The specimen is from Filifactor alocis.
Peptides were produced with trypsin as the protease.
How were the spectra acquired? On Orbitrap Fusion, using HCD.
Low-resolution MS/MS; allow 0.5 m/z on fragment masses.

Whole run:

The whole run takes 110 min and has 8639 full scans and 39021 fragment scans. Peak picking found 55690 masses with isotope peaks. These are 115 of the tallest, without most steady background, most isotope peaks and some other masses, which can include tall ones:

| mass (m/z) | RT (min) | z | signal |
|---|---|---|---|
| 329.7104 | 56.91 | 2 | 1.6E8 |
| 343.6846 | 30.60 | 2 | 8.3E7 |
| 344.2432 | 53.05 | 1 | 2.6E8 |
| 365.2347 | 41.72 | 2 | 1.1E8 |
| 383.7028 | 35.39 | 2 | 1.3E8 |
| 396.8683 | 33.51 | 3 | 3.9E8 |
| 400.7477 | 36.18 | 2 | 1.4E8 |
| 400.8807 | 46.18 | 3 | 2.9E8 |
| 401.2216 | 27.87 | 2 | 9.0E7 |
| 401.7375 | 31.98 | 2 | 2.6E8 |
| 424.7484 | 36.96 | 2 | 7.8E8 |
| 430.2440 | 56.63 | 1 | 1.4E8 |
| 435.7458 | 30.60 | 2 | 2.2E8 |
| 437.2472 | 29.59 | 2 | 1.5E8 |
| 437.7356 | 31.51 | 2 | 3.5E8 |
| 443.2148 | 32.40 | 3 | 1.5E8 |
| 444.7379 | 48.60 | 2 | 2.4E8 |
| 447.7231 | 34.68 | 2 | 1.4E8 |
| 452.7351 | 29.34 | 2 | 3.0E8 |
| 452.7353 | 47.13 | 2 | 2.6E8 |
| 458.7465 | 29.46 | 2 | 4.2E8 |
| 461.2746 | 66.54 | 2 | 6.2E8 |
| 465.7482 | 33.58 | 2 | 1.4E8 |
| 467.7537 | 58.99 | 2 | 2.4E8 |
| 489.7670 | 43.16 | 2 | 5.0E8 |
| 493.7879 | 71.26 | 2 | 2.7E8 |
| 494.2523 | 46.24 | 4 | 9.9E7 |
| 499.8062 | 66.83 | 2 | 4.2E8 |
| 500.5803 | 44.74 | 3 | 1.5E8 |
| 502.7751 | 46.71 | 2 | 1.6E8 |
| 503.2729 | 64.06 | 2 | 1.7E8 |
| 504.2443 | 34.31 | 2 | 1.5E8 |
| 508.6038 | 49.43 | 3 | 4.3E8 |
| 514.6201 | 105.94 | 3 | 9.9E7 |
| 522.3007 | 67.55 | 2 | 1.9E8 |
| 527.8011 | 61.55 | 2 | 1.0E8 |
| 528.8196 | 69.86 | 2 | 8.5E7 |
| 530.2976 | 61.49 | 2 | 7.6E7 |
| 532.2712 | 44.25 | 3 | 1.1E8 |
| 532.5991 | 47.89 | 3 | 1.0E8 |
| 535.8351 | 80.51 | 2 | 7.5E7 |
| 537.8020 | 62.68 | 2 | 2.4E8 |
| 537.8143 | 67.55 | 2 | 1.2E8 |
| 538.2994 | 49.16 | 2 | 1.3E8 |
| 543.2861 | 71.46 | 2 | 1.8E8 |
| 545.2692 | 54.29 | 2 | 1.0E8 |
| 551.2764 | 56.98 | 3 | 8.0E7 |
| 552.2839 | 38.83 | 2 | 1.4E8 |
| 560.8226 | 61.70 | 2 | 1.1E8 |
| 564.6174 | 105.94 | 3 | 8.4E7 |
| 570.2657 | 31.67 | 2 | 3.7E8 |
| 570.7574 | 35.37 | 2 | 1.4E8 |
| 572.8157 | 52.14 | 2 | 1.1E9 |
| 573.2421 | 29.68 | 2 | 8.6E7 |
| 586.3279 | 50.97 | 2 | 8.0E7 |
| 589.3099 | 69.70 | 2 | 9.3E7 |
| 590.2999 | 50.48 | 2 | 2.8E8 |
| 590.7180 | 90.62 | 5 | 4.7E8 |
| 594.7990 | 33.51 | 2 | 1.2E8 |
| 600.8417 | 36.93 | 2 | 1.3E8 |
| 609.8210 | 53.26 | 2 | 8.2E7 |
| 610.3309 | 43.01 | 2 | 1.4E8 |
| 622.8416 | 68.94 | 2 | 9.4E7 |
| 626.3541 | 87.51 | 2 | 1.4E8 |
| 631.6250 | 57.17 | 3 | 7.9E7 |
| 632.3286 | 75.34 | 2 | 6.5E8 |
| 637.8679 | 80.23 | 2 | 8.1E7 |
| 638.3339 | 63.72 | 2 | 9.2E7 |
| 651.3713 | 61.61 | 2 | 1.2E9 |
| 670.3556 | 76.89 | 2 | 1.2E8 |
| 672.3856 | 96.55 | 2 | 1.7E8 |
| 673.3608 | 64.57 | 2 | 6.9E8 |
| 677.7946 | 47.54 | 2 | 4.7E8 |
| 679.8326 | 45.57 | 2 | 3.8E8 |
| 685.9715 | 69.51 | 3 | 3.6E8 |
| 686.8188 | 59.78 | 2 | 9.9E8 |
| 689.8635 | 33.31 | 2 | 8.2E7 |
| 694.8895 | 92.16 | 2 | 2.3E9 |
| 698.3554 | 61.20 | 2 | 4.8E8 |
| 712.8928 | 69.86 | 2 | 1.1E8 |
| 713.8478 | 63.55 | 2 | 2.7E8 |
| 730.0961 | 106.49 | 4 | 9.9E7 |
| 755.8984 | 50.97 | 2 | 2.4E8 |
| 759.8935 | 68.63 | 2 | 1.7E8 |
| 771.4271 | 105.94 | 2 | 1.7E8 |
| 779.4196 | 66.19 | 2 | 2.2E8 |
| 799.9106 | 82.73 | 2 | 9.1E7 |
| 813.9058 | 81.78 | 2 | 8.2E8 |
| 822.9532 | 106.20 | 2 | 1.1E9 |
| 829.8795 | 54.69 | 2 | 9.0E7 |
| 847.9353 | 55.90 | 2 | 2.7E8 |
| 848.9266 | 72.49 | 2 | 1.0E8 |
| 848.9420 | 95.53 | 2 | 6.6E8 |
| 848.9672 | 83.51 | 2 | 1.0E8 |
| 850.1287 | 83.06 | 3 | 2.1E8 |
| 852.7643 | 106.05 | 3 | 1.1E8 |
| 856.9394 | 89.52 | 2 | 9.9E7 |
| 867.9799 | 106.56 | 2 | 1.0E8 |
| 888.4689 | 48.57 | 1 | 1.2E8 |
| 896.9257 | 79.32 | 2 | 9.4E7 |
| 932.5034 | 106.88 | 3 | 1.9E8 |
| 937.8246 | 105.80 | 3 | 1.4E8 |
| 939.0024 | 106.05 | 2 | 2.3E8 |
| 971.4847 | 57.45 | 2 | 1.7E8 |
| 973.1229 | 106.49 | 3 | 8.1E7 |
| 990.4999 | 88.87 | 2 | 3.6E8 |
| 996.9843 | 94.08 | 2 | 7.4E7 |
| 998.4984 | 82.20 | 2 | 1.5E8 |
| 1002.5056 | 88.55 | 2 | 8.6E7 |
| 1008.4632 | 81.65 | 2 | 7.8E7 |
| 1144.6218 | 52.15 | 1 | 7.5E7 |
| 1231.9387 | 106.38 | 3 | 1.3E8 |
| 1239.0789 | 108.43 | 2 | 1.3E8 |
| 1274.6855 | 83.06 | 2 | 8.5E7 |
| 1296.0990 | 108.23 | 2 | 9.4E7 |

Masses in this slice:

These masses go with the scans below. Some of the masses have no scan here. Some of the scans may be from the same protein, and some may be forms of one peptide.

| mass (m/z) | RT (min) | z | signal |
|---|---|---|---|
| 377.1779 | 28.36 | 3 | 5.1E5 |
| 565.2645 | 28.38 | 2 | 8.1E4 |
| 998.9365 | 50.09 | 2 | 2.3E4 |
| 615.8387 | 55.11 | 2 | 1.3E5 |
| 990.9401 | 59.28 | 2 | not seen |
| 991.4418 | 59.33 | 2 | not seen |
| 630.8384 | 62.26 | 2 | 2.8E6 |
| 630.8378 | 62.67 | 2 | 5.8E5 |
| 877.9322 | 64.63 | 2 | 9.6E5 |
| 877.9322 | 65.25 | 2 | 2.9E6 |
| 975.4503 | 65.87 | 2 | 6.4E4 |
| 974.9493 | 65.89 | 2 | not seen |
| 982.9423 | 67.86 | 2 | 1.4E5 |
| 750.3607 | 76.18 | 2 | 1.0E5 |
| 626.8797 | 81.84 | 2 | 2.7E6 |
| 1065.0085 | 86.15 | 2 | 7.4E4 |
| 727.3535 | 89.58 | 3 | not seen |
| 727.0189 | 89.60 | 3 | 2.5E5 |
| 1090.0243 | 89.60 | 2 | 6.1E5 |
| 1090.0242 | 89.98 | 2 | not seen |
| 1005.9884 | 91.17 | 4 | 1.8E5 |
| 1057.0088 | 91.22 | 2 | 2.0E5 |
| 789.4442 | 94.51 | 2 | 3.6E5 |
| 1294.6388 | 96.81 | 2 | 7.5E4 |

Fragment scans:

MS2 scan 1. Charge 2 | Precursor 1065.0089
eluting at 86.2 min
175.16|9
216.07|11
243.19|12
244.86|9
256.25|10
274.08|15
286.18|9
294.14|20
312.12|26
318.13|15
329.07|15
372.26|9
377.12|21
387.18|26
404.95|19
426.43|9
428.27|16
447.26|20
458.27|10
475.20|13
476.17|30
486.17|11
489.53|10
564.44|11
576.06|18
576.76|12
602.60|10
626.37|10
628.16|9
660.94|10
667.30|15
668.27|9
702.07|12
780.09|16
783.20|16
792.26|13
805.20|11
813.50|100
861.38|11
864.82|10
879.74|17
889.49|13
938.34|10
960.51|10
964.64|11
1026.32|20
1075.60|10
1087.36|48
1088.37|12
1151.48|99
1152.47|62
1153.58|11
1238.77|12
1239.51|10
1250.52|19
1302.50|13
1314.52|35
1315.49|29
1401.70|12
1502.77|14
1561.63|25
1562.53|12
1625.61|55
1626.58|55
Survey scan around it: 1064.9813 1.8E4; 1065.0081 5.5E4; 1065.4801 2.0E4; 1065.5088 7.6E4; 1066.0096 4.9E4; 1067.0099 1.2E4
Call: GESMVPTLYPNDYLIM[Oxidation]NR
Est. probability: 90%
Alternative assignments: n/a
Source protein: Signal peptidase I (lepB, D6GRB0)
Fragment ions: 175.16: y1; 1151.48: y9; 1314.52: y10; 1625.61: y13; 813.50: y13²⁺; 274.08: b3; 404.95: b4; 702.07: b7; 387.18: b4-H2O; 486.17: b5-H2O; 377.12: a4; 476.17: a5; 1152.47: y9+i; 1315.49: y10+i; 1626.58: y13+i

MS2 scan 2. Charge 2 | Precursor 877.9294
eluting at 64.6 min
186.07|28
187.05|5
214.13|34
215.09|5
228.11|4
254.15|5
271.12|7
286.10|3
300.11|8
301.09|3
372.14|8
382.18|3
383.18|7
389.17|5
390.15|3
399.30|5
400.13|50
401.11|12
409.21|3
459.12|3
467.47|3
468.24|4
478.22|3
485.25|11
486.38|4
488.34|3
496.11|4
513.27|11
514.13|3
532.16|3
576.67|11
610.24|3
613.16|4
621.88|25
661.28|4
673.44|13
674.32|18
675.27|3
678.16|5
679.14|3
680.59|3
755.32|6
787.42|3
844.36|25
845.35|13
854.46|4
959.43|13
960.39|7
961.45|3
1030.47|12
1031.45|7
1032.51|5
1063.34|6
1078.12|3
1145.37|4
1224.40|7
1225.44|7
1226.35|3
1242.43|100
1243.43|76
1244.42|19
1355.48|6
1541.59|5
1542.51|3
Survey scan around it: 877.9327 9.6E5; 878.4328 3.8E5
Call: NVGEIPDADGIGEVGNAK
Est. probability: 99%
Alternative assignments: n/a
Source protein: Fe-S iron-sulfur cluster assembly protein, NifU family (nifU, D6GRD0)
Fragment ions: 389.17: y4; 488.34: y5; 674.32: y7; 787.42: y8; 844.36: y9; 959.43: y10; 1030.47: y11; 1145.37: y12; 1242.43: y13; 621.88: y13²⁺; 1541.59: y16; 214.13: b2; 271.12: b3; 400.13: b4; 513.27: b5; 610.24: b6; 1225.44: y13-NH3; 254.15: b3-NH3; 382.18: b4-H2O; 383.18: b4-NH3; 496.11: b5-NH3; 186.07: a2; 485.25: a5; 372.14: a4 or y4-NH3; 401.11: b4+i; 514.13: b5+i; 675.27: y7+i; 845.35: y9+i; 960.39: y10+i; 1031.45: y11+i; 1226.35: y13-NH3+i; 1243.43: y13+i; 1542.51: y16+i

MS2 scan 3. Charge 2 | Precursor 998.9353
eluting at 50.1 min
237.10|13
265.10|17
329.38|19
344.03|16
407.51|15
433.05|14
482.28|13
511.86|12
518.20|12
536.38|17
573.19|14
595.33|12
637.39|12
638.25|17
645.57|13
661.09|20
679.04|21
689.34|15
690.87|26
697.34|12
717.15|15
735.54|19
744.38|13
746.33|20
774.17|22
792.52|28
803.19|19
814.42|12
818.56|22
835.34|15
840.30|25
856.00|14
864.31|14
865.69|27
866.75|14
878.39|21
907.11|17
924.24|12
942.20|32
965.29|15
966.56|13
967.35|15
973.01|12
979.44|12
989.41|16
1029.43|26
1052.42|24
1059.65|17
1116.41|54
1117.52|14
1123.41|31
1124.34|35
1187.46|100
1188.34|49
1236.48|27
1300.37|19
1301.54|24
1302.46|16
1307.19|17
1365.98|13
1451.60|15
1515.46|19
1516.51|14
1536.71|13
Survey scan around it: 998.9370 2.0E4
Call: TYGC[Carbamidomethyl]GSAIASSSM[Oxidation]ATEM[Oxidation]IK
Est. probability: 99%
Alternative assignments: n/a
Source protein: Fe-S iron-sulfur cluster assembly protein, NifU family (nifU, D6GRD0)
Fragment ions: 536.38: y4; 637.39: y5; 942.20: y8; 1029.43: y9; 1116.41: y10; 1187.46: y11; 1300.37: y12; 1515.46: y15; 265.10: b2; 482.28: b4; 697.34: b7; 518.20: y4-H2O; 924.24: y8-H2O; 679.04: b7-H2O; 1124.34: b12-H2O; 237.10: a2; 1117.52: y10+i; 1188.34: y11+i; 1516.51: y15+i

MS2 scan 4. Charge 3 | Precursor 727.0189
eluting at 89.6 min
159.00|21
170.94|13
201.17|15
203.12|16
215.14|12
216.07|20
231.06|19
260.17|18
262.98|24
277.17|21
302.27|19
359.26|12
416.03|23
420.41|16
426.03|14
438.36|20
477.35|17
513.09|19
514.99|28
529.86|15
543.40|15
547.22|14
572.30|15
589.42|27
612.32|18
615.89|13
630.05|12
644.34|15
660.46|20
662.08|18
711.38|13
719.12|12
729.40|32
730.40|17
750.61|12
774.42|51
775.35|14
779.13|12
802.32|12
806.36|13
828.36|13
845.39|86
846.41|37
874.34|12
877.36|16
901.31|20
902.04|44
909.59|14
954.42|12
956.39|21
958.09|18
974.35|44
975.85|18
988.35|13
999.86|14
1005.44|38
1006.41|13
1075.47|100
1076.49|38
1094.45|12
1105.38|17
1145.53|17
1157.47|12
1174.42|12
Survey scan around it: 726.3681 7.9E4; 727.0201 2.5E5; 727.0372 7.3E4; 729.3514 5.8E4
Call: SAGAEVDVFEVTEANADDVLK
Est. probability: 99%
Alternative assignments: n/a
Source protein: Flavodoxin (HMPREF0389_00549, D6GSJ1)
Fragment ions: 260.17: y2; 359.26: y3; 589.42: y5; 660.46: y6; 774.42: y7; 845.39: y8; 974.35: y9; 1075.47: y10; 1174.42: y11; 159.00: b2; 216.07: b3; 416.03: b5; 630.05: b7; 729.40: b8; 1005.44: b10; 572.30: y5-NH3; 828.36: y8-NH3; 956.39: y9-H2O; 612.32: b7-H2O; 711.38: b8-H2O; 902.04: b18-H2O²⁺; 730.40: b8+i; 846.41: y8+i; 1006.41: b10+i; 1076.49: y10+i

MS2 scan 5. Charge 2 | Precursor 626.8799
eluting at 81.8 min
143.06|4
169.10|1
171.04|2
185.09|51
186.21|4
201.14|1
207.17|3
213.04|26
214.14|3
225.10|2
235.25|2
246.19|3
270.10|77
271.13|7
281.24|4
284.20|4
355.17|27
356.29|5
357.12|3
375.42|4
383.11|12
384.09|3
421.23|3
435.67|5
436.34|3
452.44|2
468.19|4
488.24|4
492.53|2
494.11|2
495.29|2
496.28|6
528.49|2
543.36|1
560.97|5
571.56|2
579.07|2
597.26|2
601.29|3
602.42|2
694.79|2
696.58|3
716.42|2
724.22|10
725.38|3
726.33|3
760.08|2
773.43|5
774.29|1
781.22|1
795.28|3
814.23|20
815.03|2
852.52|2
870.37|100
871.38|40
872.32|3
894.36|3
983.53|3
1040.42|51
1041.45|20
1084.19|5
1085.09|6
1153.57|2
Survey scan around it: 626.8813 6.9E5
Call: VIGLPGDIIEVK
Est. probability: 99%
Alternative assignments: n/a
Source protein: Signal peptidase I (lepB, D6GRB0)
Fragment ions: 246.19: y2; 488.24: y4; 601.29: y5; 716.42: y6; 773.43: y7; 870.37: y8; 435.67: y8²⁺; 983.53: y9; 1040.42: y10; 1153.57: y11; 213.04: b2; 270.10: b3; 383.11: b4; 852.52: y8-H2O; 185.09: a2; 355.17: a4; 384.09: b4+i; 774.29: y7+i; 871.38: y8+i; 1041.45: y10+i

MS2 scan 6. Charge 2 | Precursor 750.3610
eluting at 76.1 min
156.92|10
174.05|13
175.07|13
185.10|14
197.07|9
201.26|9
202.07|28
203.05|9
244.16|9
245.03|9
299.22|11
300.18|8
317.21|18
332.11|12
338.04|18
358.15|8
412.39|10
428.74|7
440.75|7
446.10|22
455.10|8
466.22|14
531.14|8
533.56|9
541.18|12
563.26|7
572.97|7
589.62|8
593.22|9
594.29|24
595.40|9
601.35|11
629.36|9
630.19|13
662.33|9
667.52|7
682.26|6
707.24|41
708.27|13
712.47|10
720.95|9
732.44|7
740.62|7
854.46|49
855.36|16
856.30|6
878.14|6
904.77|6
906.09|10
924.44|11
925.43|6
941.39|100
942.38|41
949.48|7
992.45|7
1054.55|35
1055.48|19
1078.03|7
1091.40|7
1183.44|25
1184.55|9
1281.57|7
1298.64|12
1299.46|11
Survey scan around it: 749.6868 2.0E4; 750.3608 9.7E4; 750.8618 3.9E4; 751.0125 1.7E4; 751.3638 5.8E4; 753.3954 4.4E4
Call: NSDELSFLQQYR
Est. probability: 99%
Alternative assignments: n/a
Source protein: histidine kinase (HMPREF0389_00998, D6GQM3)
Fragment ions: 175.07: y1; 338.04: y2; 466.22: y3; 594.29: y4; 707.24: y5; 854.46: y6; 941.39: y7; 1054.55: y8; 1183.44: y9; 1298.64: y10; 202.07: b2; 317.21: b3; 446.10: b4; 924.44: y7-NH3; 1281.57: y10-NH3; 185.10: b2-NH3; 299.22: b3-H2O; 541.18: b5-H2O; 174.05: a2; 531.14: a5; 595.40: y4+i; 708.27: y5+i; 855.36: y6+i; 925.43: y7-NH3+i; 942.38: y7+i; 1055.48: y8+i; 1184.55: y9+i; 1299.46: y10+i

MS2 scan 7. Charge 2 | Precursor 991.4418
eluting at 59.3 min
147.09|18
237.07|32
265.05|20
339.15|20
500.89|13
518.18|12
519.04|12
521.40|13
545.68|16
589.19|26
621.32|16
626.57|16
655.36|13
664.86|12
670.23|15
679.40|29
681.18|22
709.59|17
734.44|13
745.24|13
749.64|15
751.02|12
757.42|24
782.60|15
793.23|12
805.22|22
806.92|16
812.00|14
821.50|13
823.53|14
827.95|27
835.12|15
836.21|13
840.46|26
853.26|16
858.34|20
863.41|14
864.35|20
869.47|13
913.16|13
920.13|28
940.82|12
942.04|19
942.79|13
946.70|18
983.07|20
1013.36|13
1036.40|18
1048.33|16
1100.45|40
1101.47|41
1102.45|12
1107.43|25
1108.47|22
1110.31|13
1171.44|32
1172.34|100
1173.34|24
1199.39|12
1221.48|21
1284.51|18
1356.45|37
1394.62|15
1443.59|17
Call: TYGC[Carbamidomethyl]GSAIASSSM[Oxidation]ATEMIK at M+1
Est. probability: 60%
Alternative assignments: TYGC[Carbamidomethyl]GSAIASSSMATEM[Oxidation]IK at M+1, 35%
The doubt is over which residue is modified.
Source protein: Fe-S iron-sulfur cluster assembly protein, NifU family (nifU, D6GRD0)
Fragment ions (best match): 147.09: y1; 621.32: y5; 1013.36: y9; 1100.45: y10; 1171.44: y11; 1284.51: y12; 265.05: b2; 863.41: b9-H2O; 1443.59: b15-H2O; 237.07: a2

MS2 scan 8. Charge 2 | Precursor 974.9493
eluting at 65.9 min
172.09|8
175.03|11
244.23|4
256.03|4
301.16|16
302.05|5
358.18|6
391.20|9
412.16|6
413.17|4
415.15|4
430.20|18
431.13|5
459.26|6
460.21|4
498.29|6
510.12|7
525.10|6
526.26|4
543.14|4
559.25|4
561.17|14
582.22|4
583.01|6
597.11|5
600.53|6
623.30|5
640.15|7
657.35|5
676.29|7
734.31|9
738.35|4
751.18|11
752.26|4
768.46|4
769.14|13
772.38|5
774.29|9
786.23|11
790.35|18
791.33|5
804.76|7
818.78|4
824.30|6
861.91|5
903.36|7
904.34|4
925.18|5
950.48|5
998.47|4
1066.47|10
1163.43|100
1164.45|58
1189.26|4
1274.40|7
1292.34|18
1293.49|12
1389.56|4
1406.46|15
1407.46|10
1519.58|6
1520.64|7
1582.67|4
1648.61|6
Call: NGEELNEPYINDGITDR
Est. probability: 99%
Alternative assignments: n/a
Source protein: Signal peptidase I (lepB, D6GRB0)
Fragment ions: 175.03: y1; 391.20: y3; 561.17: y5; 676.29: y6; 790.35: y7; 903.36: y8; 1066.47: y9; 1163.43: y10; 582.22: y10²⁺; 1292.34: y11; 1406.46: y12; 1519.58: y13; 1648.61: y14; 172.09: b2; 301.16: b3; 430.20: b4; 657.35: b6; 786.23: b7; 772.38: y7-H2O; 1274.40: y11-H2O; 1389.56: y12-NH3; 751.18: y13-H2O²⁺; 412.16: b4-H2O; 525.10: b5-H2O; 640.15: b6-NH3; 769.14: b7-NH3; 431.13: b4+i; 791.33: y7+i; 904.34: y8+i; 1164.45: y10+i; 1293.49: y11+i; 1407.46: y12+i; 1520.64: y13+i

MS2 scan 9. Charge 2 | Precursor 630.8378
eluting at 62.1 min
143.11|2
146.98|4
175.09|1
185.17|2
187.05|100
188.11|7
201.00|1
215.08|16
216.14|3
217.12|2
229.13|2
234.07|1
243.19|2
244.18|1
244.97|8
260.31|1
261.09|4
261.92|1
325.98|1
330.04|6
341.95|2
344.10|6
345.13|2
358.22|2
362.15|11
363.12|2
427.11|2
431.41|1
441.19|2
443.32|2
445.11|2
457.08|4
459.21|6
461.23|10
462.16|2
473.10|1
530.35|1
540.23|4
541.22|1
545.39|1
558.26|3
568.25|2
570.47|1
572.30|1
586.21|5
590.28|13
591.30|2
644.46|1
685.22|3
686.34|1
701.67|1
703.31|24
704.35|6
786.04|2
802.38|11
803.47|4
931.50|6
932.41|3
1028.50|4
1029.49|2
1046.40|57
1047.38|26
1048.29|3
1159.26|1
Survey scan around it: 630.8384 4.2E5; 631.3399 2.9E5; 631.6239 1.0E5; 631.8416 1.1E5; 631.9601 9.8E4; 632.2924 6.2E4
Call: TIDEVLEVTNK
Est. probability: 99%
Alternative assignments: n/a
Source protein: Fe-S iron-sulfur cluster assembly protein, NifU family (nifU, D6GRD0)
Fragment ions: 146.98: y1; 261.09: y2; 362.15: y3; 461.23: y4; 590.28: y5; 703.31: y6; 802.38: y7; 931.50: y8; 1046.40: y9; 215.08: b2; 330.04: b3; 459.21: b4; 558.26: b5; 243.19: y2-H2O; 344.10: y3-H2O; 1028.50: y9-H2O; 441.19: b4-H2O; 540.23: b5-H2O; 187.05: a2; 363.12: y3+i; 462.16: y4+i; 541.22: b5-H2O+i; 591.30: y5+i; 704.35: y6+i; 803.47: y7+i; 932.41: y8+i; 1047.38: y9+i

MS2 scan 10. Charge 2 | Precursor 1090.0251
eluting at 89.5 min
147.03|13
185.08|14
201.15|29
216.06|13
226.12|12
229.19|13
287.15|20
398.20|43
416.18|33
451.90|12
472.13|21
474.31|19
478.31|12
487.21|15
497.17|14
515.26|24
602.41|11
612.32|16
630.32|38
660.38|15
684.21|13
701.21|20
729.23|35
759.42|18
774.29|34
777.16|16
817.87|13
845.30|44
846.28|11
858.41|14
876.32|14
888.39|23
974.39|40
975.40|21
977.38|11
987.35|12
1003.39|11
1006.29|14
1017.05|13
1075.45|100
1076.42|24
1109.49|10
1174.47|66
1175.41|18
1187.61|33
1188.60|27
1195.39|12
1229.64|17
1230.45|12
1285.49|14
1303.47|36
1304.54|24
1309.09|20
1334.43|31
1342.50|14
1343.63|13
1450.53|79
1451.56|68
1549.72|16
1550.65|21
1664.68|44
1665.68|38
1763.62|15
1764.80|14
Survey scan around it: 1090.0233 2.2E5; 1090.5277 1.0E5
The same neutral mass as scan 4, at another charge and at about the same time. The peaks in common include that scan's b7, b8, y6, y7, y8, y9, y10 and y11.
Call: SAGAEVDVFEVTEANADDVLK
Est. probability: 99%
Alternative assignments: n/a
Source protein: Flavodoxin (HMPREF0389_00549, D6GSJ1)
Fragment ions: 147.03: y1; 474.31: y4; 660.38: y6; 774.29: y7; 845.30: y8; 974.39: y9; 1075.45: y10; 1174.47: y11; 1303.47: y12; 1450.53: y13; 1549.72: y14; 1664.68: y15; 1763.62: y16; 216.06: b3; 287.15: b4; 416.18: b5; 515.26: b6; 630.32: b7; 729.23: b8; 876.32: b9; 1334.43: b13; 1285.49: y12-H2O; 398.20: b5-H2O; 497.17: b6-H2O; 858.41: b9-H2O; 987.35: b10-H2O; 487.21: a6; 701.21: a8; 977.38: a10; 846.28: y8+i; 975.40: y9+i; 1076.42: y10+i; 1175.41: y11+i; 1304.54: y12+i; 1451.56: y13+i; 1665.68: y15+i; 1764.80: y16+i

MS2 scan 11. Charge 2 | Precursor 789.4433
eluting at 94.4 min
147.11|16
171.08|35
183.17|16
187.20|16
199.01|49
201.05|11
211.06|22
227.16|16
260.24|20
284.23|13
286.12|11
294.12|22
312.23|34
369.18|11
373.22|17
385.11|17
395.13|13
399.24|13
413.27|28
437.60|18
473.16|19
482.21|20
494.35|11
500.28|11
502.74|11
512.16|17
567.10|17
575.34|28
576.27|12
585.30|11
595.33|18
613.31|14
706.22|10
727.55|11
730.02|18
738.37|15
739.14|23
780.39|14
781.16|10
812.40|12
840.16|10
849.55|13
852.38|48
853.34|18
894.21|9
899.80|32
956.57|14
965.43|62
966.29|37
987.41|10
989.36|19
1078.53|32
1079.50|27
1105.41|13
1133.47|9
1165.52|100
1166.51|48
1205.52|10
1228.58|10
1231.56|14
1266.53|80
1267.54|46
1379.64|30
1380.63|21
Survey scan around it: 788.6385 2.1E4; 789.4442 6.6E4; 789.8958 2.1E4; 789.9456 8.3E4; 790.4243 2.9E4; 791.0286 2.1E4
Call: TPLTSIINYSDLLK
Est. probability: 99%
Alternative assignments: n/a
Source protein: histidine kinase (HMPREF0389_00998, D6GQM3)
Fragment ions: 147.11: y1; 260.24: y2; 373.22: y3; 575.34: y5; 738.37: y6; 852.38: y7; 965.43: y8; 1078.53: y9; 1165.52: y10; 1266.53: y11; 1379.64: y12; 739.14: y13²⁺; 199.01: b2; 312.23: b3; 413.27: b4; 500.28: b5; 613.31: b6; 1205.52: b11; 294.12: b3-H2O; 395.13: b4-H2O; 482.21: b5-H2O; 595.33: b6-H2O; 171.08: a2; 284.23: a3; 385.11: a4; 585.30: a6; 780.39: precursor-H2O²⁺; 576.27: y5+i; 853.34: y7+i; 966.29: y8+i; 1079.50: y9+i; 1166.51: y10+i; 1267.54: y11+i; 1380.63: y12+i

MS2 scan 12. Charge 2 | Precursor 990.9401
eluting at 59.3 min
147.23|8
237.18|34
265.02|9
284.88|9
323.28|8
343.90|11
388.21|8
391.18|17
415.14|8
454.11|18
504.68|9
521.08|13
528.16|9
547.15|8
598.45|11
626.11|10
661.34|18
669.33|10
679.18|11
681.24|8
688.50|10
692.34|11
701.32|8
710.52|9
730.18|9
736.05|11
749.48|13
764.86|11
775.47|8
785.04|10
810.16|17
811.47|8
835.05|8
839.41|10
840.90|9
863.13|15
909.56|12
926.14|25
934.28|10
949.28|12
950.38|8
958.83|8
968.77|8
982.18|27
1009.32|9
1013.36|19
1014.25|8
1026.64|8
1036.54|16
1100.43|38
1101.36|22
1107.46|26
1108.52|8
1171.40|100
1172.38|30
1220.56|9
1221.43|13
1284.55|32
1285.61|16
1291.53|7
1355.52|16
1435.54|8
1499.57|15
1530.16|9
Relative to scan 3, the neutral mass is about 15.99 Da lighter. The peaks in common include scan 3's b2. Shifted by that mass: that scan's y9 to 1013.36, y10 to 1100.43, y11 to 1171.40, y12 to 1284.55, y15 to 1499.57.
Call: TYGC[Carbamidomethyl]GSAIASSSM[Oxidation]ATEMIK
Est. probability: 98%
Alternative assignments: n/a
Source protein: Fe-S iron-sulfur cluster assembly protein, NifU family (nifU, D6GRD0)
Fragment ions: 391.18: y3; 692.34: y6; 839.41: y7; 1013.36: y9; 1100.43: y10; 1171.40: y11; 1284.55: y12; 1355.52: y13; 1499.57: y15; 265.02: b2; 626.11: b6; 810.16: b8; 521.08: b5-H2O; 679.18: b7-H2O; 237.18: a2; 454.11: a4; 1014.25: y9+i; 1101.36: y10+i; 1172.38: y11+i; 1285.61: y12+i

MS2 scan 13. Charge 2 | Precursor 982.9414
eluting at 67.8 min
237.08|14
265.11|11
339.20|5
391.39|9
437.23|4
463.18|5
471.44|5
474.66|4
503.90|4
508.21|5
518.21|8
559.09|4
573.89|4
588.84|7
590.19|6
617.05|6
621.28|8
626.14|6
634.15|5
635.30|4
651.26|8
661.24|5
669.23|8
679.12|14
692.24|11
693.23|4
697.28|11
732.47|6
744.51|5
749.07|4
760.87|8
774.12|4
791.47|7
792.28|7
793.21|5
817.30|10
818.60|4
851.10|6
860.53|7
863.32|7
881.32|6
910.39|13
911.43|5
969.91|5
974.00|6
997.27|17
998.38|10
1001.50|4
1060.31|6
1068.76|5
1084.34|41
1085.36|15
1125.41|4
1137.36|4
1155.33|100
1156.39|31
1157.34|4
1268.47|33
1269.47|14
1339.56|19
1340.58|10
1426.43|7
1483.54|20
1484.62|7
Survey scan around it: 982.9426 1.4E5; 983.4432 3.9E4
Relative to scan 12, the neutral mass is about 16.00 Da lighter. Recurring here: scan 12's b2, b6, y3 and y6. Moved by the same mass: scan 12's y9 to 997.27, y10 to 1084.34, y11 to 1155.33, y12 to 1268.47, y13 to 1339.56.
Call: TYGC[Carbamidomethyl]GSAIASSSMATEMIK
Est. probability: 99%
Alternative assignments: n/a
Source protein: Fe-S iron-sulfur cluster assembly protein, NifU family (nifU, D6GRD0)
Fragment ions: 391.39: y3; 621.28: y5; 692.24: y6; 910.39: y8; 997.27: y9; 1084.34: y10; 1155.33: y11; 1268.47: y12; 1339.56: y13; 1483.54: y15; 265.11: b2; 626.14: b6; 697.28: b7; 881.32: b9; 1137.36: y11-H2O; 679.12: b7-H2O; 792.28: b8-H2O; 863.32: b9-H2O; 237.08: a2; 669.23: a7; 974.00: precursor-H2O²⁺; 693.23: y6+i; 793.21: b8-H2O+i; 911.43: y8+i; 998.38: y9+i; 1085.36: y10+i; 1156.39: y11+i; 1269.47: y12+i; 1340.58: y13+i; 1484.62: y15+i

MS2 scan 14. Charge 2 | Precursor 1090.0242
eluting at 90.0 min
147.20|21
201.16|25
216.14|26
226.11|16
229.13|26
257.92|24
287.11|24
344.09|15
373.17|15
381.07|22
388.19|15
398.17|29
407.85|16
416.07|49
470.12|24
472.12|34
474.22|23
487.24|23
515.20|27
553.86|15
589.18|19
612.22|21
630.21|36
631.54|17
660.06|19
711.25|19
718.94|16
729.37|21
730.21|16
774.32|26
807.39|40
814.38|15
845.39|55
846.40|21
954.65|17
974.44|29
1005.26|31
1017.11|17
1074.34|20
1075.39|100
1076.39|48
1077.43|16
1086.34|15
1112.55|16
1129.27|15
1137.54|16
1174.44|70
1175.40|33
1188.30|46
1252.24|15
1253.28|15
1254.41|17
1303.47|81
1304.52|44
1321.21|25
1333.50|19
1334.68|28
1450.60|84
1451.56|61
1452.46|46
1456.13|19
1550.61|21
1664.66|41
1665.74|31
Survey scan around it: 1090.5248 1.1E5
The same neutral mass as scan 4, in a different charge state and at about the same time. Recurring here: that scan's b10, y5, y6, y7, y8, y9, y10 and y11.
Call: SAGAEVDVFEVTEANADDVLK
Est. probability: 99%
Alternative assignments: n/a
Source protein: Flavodoxin (HMPREF0389_00549, D6GSJ1)
Fragment ions: 147.20: y1; 474.22: y4; 589.18: y5; 660.06: y6; 774.32: y7; 845.39: y8; 974.44: y9; 1075.39: y10; 1174.44: y11; 1303.47: y12; 1450.60: y13; 1664.66: y15; 216.14: b3; 287.11: b4; 416.07: b5; 515.20: b6; 630.21: b7; 729.37: b8; 1005.26: b10; 1334.68: b13; 398.17: b5-H2O; 612.22: b7-H2O; 711.25: b8-H2O; 1086.34: b11-H2O; 388.19: a5; 487.24: a6; 846.40: y8+i; 1076.39: y10+i; 1175.40: y11+i; 1304.52: y12+i; 1451.56: y13+i; 1665.74: y15+i

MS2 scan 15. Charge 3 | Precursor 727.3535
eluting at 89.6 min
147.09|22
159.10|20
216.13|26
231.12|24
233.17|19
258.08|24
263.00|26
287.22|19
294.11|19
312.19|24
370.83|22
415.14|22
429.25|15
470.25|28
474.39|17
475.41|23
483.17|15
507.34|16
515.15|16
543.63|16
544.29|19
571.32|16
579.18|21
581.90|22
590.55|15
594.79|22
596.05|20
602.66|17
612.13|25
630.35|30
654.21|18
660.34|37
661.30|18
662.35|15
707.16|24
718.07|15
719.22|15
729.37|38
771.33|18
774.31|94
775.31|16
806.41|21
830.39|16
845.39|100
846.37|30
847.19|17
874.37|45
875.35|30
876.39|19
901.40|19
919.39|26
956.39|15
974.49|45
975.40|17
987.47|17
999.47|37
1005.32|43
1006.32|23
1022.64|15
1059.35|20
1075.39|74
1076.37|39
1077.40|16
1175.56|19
Call: SAGAEVDVFEVTEANADDVLK at M+1
Est. probability: 99%
Alternative assignments: n/a
Source protein: Flavodoxin (HMPREF0389_00549, D6GSJ1)
Fragment ions: 147.09: y1; 474.39: y4; 660.34: y6; 774.31: y7; 845.39: y8; 974.49: y9; 1075.39: y10; 159.10: b2; 216.13: b3; 287.22: b4; 515.15: b6; 630.35: b7; 729.37: b8; 1005.32: b10; 571.32: y5-H2O; 987.47: b10-H2O; 661.30: y6+i; 846.37: y8+i; 975.40: y9+i; 1006.32: b10+i; 1076.37: y10+i

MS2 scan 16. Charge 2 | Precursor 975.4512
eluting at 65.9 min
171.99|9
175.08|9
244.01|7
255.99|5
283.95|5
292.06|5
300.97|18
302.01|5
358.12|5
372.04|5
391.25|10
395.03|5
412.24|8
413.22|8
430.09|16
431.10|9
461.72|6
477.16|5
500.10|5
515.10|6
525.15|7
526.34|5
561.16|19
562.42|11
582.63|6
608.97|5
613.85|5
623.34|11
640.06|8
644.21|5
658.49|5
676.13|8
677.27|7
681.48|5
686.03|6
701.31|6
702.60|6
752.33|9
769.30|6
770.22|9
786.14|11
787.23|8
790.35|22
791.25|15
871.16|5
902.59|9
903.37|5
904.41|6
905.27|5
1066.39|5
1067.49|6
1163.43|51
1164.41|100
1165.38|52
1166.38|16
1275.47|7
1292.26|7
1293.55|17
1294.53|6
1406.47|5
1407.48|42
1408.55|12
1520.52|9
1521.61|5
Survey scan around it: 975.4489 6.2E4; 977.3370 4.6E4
Call: NGEELNEPYINDGITDR at M+1
Est. probability: 80%
Alternative assignments: NGEELNEPYIN[Deamidated]DGITDR, 15%; NGEELN[Deamidated]EPYINDGITDR, 5%
Deamidation and a 13C precursor both add about 1 Da.
Source protein: Signal peptidase I (lepB, D6GRB0)
Fragment ions (best match): 175.08: y1; 391.25: y3; 561.16: y5; 676.13: y6; 790.35: y7; 1066.39: y9; 1163.43: y10; 1406.47: y12; 171.99: b2; 300.97: b3; 430.09: b4; 786.14: b7; 1275.47: y11-NH3; 283.95: b3-NH3; 412.24: b4-H2O; 525.15: b5-H2O; 640.06: b6-NH3; 769.30: b7-NH3; 515.10: a5; 791.25: y7+i

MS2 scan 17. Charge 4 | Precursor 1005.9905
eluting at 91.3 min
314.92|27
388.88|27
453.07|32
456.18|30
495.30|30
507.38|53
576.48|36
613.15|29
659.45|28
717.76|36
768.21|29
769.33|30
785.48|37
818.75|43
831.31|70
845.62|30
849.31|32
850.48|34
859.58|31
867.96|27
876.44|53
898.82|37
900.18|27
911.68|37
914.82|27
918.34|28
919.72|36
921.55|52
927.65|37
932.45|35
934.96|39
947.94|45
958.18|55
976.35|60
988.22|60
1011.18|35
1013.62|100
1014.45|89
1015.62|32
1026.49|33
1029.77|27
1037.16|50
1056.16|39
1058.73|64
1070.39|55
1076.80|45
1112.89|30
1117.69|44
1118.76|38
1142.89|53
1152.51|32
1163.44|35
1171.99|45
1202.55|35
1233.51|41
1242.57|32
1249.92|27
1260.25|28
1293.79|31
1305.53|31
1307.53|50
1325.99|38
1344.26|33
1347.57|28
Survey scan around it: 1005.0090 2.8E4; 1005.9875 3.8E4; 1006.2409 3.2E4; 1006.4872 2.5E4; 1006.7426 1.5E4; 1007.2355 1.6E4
Call: no reliable match

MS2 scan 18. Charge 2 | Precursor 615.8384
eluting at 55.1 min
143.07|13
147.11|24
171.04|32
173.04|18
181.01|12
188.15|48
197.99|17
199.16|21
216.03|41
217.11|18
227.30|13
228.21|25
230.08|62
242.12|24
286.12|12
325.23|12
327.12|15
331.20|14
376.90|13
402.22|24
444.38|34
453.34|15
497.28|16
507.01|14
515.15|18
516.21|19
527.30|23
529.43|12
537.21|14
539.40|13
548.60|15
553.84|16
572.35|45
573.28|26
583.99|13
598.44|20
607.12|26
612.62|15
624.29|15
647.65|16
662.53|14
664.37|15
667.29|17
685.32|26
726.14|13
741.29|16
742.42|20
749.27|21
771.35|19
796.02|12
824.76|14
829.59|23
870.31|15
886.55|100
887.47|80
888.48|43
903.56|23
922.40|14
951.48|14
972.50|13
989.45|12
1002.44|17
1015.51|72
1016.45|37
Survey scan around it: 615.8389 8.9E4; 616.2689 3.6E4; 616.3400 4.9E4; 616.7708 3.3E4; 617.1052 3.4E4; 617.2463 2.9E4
Call: NTEGSGLGLAIAK
Est. probability: 99%
Alternative assignments: n/a
Source protein: histidine kinase (HMPREF0389_00998, D6GQM3)
Fragment ions: 147.11: y1; 331.20: y3; 572.35: y6; 685.32: y7; 742.42: y8; 829.59: y9; 886.55: y10; 1015.51: y11; 216.03: b2; 497.28: y5-H2O; 197.99: b2-H2O; 327.12: b3-H2O; 188.15: a2; 402.22: y4 or b4; 1016.45: y11+i

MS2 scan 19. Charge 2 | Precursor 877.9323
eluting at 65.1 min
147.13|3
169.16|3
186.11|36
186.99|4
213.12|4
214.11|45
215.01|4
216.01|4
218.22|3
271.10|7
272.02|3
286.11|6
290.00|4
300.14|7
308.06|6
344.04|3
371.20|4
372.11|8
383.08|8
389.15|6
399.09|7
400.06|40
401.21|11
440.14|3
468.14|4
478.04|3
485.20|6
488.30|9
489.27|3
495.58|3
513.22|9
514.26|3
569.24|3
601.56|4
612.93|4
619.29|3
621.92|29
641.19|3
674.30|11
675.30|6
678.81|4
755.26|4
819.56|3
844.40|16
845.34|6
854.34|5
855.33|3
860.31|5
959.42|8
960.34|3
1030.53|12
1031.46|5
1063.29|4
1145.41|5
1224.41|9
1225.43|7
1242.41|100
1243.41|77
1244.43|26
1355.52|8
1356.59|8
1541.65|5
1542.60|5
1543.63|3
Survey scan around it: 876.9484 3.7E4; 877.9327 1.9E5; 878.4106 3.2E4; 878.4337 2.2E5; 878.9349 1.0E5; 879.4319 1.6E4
The same precursor as scan 2. Shared peaks include scan 2's y7, y9, y10, y11, y12, y13, y13²⁺ and y16.
Call: NVGEIPDADGIGEVGNAK
Est. probability: 99%
Alternative assignments: n/a
Source protein: Fe-S iron-sulfur cluster assembly protein, NifU family (nifU, D6GRD0)
Fragment ions: 147.13: y1; 218.22: y2; 389.15: y4; 488.30: y5; 674.30: y7; 844.40: y9; 959.42: y10; 1030.53: y11; 1145.41: y12; 1242.41: y13; 621.92: y13²⁺; 1355.52: y14; 1541.65: y16; 214.11: b2; 271.10: b3; 400.06: b4; 513.22: b5; 371.20: y4-H2O; 383.08: b4-NH3; 186.11: a2; 485.20: a5; 372.11: a4 or y4-NH3; 401.21: b4+i; 489.27: y5+i; 514.26: b5+i; 675.30: y7+i; 845.34: y9+i; 960.34: y10+i; 1031.46: y11+i; 1243.41: y13+i; 1356.59: y14+i; 1542.60: y16+i

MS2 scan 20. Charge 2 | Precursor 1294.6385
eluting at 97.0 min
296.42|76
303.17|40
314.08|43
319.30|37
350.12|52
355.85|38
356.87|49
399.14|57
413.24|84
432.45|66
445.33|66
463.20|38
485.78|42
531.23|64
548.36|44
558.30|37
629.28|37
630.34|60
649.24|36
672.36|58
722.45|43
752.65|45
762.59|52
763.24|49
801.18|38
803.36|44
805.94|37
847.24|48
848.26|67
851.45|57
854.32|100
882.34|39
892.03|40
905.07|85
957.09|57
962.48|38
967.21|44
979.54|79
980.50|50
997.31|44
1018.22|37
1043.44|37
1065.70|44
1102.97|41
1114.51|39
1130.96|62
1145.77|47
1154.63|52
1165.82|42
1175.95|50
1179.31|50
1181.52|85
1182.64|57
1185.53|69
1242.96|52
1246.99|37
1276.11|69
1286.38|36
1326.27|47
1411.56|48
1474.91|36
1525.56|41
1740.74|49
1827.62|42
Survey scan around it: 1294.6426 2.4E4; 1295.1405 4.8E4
Call: ISLVYWSGTGNTQAMADYVVEGVK
Est. probability: 90%
Alternative assignments: n/a
Source protein: Flavodoxin (HMPREF0389_00549, D6GSJ1)
Fragment ions: 303.17: y3; 432.45: y4; 531.23: y5; 630.34: y6; 979.54: y9; 1181.52: y11; 314.08: b3; 413.24: b4; 762.59: b6; 558.30: b5-H2O; 980.50: y9+i; 1182.64: y11+i

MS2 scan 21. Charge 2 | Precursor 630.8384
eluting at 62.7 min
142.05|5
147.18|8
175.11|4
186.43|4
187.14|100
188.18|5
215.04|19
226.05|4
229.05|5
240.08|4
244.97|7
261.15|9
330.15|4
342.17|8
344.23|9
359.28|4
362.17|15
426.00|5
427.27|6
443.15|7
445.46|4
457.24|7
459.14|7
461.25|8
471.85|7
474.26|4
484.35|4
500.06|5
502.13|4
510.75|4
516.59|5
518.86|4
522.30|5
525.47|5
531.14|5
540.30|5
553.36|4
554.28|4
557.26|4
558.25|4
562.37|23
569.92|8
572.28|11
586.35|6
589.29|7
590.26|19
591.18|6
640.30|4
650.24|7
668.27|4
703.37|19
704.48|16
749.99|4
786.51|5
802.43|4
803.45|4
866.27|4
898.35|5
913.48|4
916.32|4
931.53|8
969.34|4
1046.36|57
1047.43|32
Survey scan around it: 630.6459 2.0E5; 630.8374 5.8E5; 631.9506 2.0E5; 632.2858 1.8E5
Same precursor as scan 9. Shared peaks include scan 9's y2, y3, y4, y5, y6, y7, y8 and y9.
Call: TIDEVLEVTNK
Est. probability: 99%
Alternative assignments: n/a
Source protein: Fe-S iron-sulfur cluster assembly protein, NifU family (nifU, D6GRD0)
Fragment ions: 147.18: y1; 261.15: y2; 362.17: y3; 461.25: y4; 590.26: y5; 703.37: y6; 802.43: y7; 931.53: y8; 1046.36: y9; 215.04: b2; 330.15: b3; 459.14: b4; 344.23: y3-H2O; 443.15: y4-H2O; 572.28: y5-H2O; 913.48: y8-H2O; 540.30: b5-H2O; 187.14: a2; 591.18: y5+i; 1047.43: y9+i

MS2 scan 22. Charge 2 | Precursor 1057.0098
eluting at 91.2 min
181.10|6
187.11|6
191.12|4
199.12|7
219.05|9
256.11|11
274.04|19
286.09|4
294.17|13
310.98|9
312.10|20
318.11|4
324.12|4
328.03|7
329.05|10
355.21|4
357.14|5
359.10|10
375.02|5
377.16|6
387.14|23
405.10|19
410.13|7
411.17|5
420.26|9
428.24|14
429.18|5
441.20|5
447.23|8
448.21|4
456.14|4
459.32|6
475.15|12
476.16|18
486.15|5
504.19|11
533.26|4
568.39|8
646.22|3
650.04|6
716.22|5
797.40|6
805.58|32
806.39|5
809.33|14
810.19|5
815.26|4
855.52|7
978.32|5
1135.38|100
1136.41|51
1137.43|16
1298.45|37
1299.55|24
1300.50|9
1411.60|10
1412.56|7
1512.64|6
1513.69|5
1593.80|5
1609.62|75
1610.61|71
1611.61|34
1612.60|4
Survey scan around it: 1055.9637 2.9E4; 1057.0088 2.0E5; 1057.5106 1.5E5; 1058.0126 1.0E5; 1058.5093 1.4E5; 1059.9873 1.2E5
Compared with scan 1, the neutral mass is about 16.00 Da lighter. The peaks in common include scan 1's b3 and b4. Shifted by that mass, divided by the ion's charge: scan 1's y9 to 1135.38, y10 to 1298.45, y13 to 1609.62, y13²⁺ to 805.58.
Call: GESMVPTLYPNDYLIMNR
Est. probability: 99%
Alternative assignments: n/a
Source protein: Signal peptidase I (lepB, D6GRB0)
Fragment ions: 420.26: y3; 533.26: y4; 646.22: y5; 809.33: y6; 1135.38: y9; 568.39: y9²⁺; 1298.45: y10; 1411.60: y11; 1512.64: y12; 1609.62: y13; 805.58: y13²⁺; 187.11: b2; 274.04: b3; 405.10: b4; 504.19: b5; 815.26: b8; 978.32: b9; 256.11: b3-H2O; 387.14: b4-H2O; 486.15: b5-H2O; 797.40: b8-H2O; 377.16: a4; 476.16: a5; 810.19: y6+i; 1136.41: y9+i; 1299.55: y10+i; 1412.56: y11+i; 1513.69: y12+i; 1610.61: y13+i

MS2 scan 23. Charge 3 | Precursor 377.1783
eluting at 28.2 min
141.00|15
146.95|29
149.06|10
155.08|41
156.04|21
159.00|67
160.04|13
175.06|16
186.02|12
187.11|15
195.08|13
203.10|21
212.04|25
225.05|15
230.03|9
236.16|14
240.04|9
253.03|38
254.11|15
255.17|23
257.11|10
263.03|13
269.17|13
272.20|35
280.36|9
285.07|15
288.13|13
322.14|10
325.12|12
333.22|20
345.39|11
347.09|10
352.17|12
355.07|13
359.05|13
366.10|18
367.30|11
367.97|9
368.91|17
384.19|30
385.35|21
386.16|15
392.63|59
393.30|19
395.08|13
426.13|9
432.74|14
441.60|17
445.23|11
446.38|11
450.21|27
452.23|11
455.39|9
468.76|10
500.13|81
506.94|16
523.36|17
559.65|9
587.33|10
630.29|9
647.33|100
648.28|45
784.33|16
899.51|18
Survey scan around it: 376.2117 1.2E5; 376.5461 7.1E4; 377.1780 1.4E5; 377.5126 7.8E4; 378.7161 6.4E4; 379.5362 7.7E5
Call: VMDHFNNPR
Est. probability: 99%
Alternative assignments: n/a
Source protein: Fe-S iron-sulfur cluster assembly protein, NifU family (nifU, D6GRD0)
Fragment ions: 175.06: y1; 272.20: y2; 386.16: y3; 500.13: y4; 647.33: y5; 784.33: y6; 392.63: y6²⁺; 450.21: y7²⁺; 630.29: b5; 255.17: y2-NH3; 203.10: a2; 648.28: y5+i

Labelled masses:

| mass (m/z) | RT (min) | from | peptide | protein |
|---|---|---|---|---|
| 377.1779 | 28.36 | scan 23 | VMDHFNNPR | nifU |
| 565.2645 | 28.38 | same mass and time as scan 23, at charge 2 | VMDHFNNPR | nifU |
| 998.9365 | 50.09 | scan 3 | TYGC[Carbamidomethyl]GSAIASSSM[Oxidation]ATEM[Oxidation]IK | nifU |
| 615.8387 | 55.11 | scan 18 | NTEGSGLGLAIAK | histidine kinase (D6GQM3) |
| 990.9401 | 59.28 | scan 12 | TYGC[Carbamidomethyl]GSAIASSSM[Oxidation]ATEMIK | nifU |
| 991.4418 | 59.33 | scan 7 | TYGC[Carbamidomethyl]GSAIASSSM[Oxidation]ATEMIK at M+1 (site uncertain) | nifU |
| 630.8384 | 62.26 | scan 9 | TIDEVLEVTNK | nifU |
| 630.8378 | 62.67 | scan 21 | TIDEVLEVTNK | nifU |
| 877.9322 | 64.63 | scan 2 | NVGEIPDADGIGEVGNAK | nifU |
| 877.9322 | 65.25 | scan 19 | NVGEIPDADGIGEVGNAK | nifU |
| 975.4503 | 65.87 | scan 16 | NGEELNEPYINDGITDR at M+1 (uncertain) | lepB |
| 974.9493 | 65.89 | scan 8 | NGEELNEPYINDGITDR | lepB |
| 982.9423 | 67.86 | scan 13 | TYGC[Carbamidomethyl]GSAIASSSMATEMIK | nifU |
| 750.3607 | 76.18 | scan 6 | NSDELSFLQQYR | histidine kinase (D6GQM3) |
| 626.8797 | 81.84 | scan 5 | VIGLPGDIIEVK | lepB |
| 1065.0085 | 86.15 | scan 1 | GESMVPTLYPNDYLIM[Oxidation]NR | lepB |
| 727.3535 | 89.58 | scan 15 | SAGAEVDVFEVTEANADDVLK at M+1 | Flavodoxin (D6GSJ1) |
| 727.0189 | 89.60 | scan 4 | SAGAEVDVFEVTEANADDVLK | Flavodoxin (D6GSJ1) |
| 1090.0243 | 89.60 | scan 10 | SAGAEVDVFEVTEANADDVLK | Flavodoxin (D6GSJ1) |
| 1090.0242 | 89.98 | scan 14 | SAGAEVDVFEVTEANADDVLK | Flavodoxin (D6GSJ1) |
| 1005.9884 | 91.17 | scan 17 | unknown | - |
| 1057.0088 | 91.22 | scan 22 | GESMVPTLYPNDYLIMNR | lepB |
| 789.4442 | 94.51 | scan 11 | TPLTSIINYSDLLK | histidine kinase (D6GQM3) |
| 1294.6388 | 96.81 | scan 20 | ISLVYWSGTGNTQAMADYVVEGVK | Flavodoxin (D6GSJ1) |

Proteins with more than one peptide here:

- Scans 1, 5, 8, 16 and 22: 3 peptides of Signal peptidase I (lepB, D6GRB0). These scans cover residues 37-54, 91-102 and 109-125 of its 183 residues.
- Scans 2, 3, 7, 9, 12, 13, 19, 21 and 23: 4 peptides of Fe-S iron-sulfur cluster assembly protein, NifU family (nifU, D6GRD0). These scans cover residues 7-33, 56-74 and 77-87 of its 142 residues.
- Scans 4, 10, 14, 15 and 20: 2 peptides of Flavodoxin (HMPREF0389_00549, D6GSJ1). These scans cover residues 4-48 of its 143 residues.
- Scans 6, 11 and 18: 3 peptides of histidine kinase (HMPREF0389_00998, D6GQM3). These scans cover residues 81-92, 724-737 and 890-902 of its 931 residues.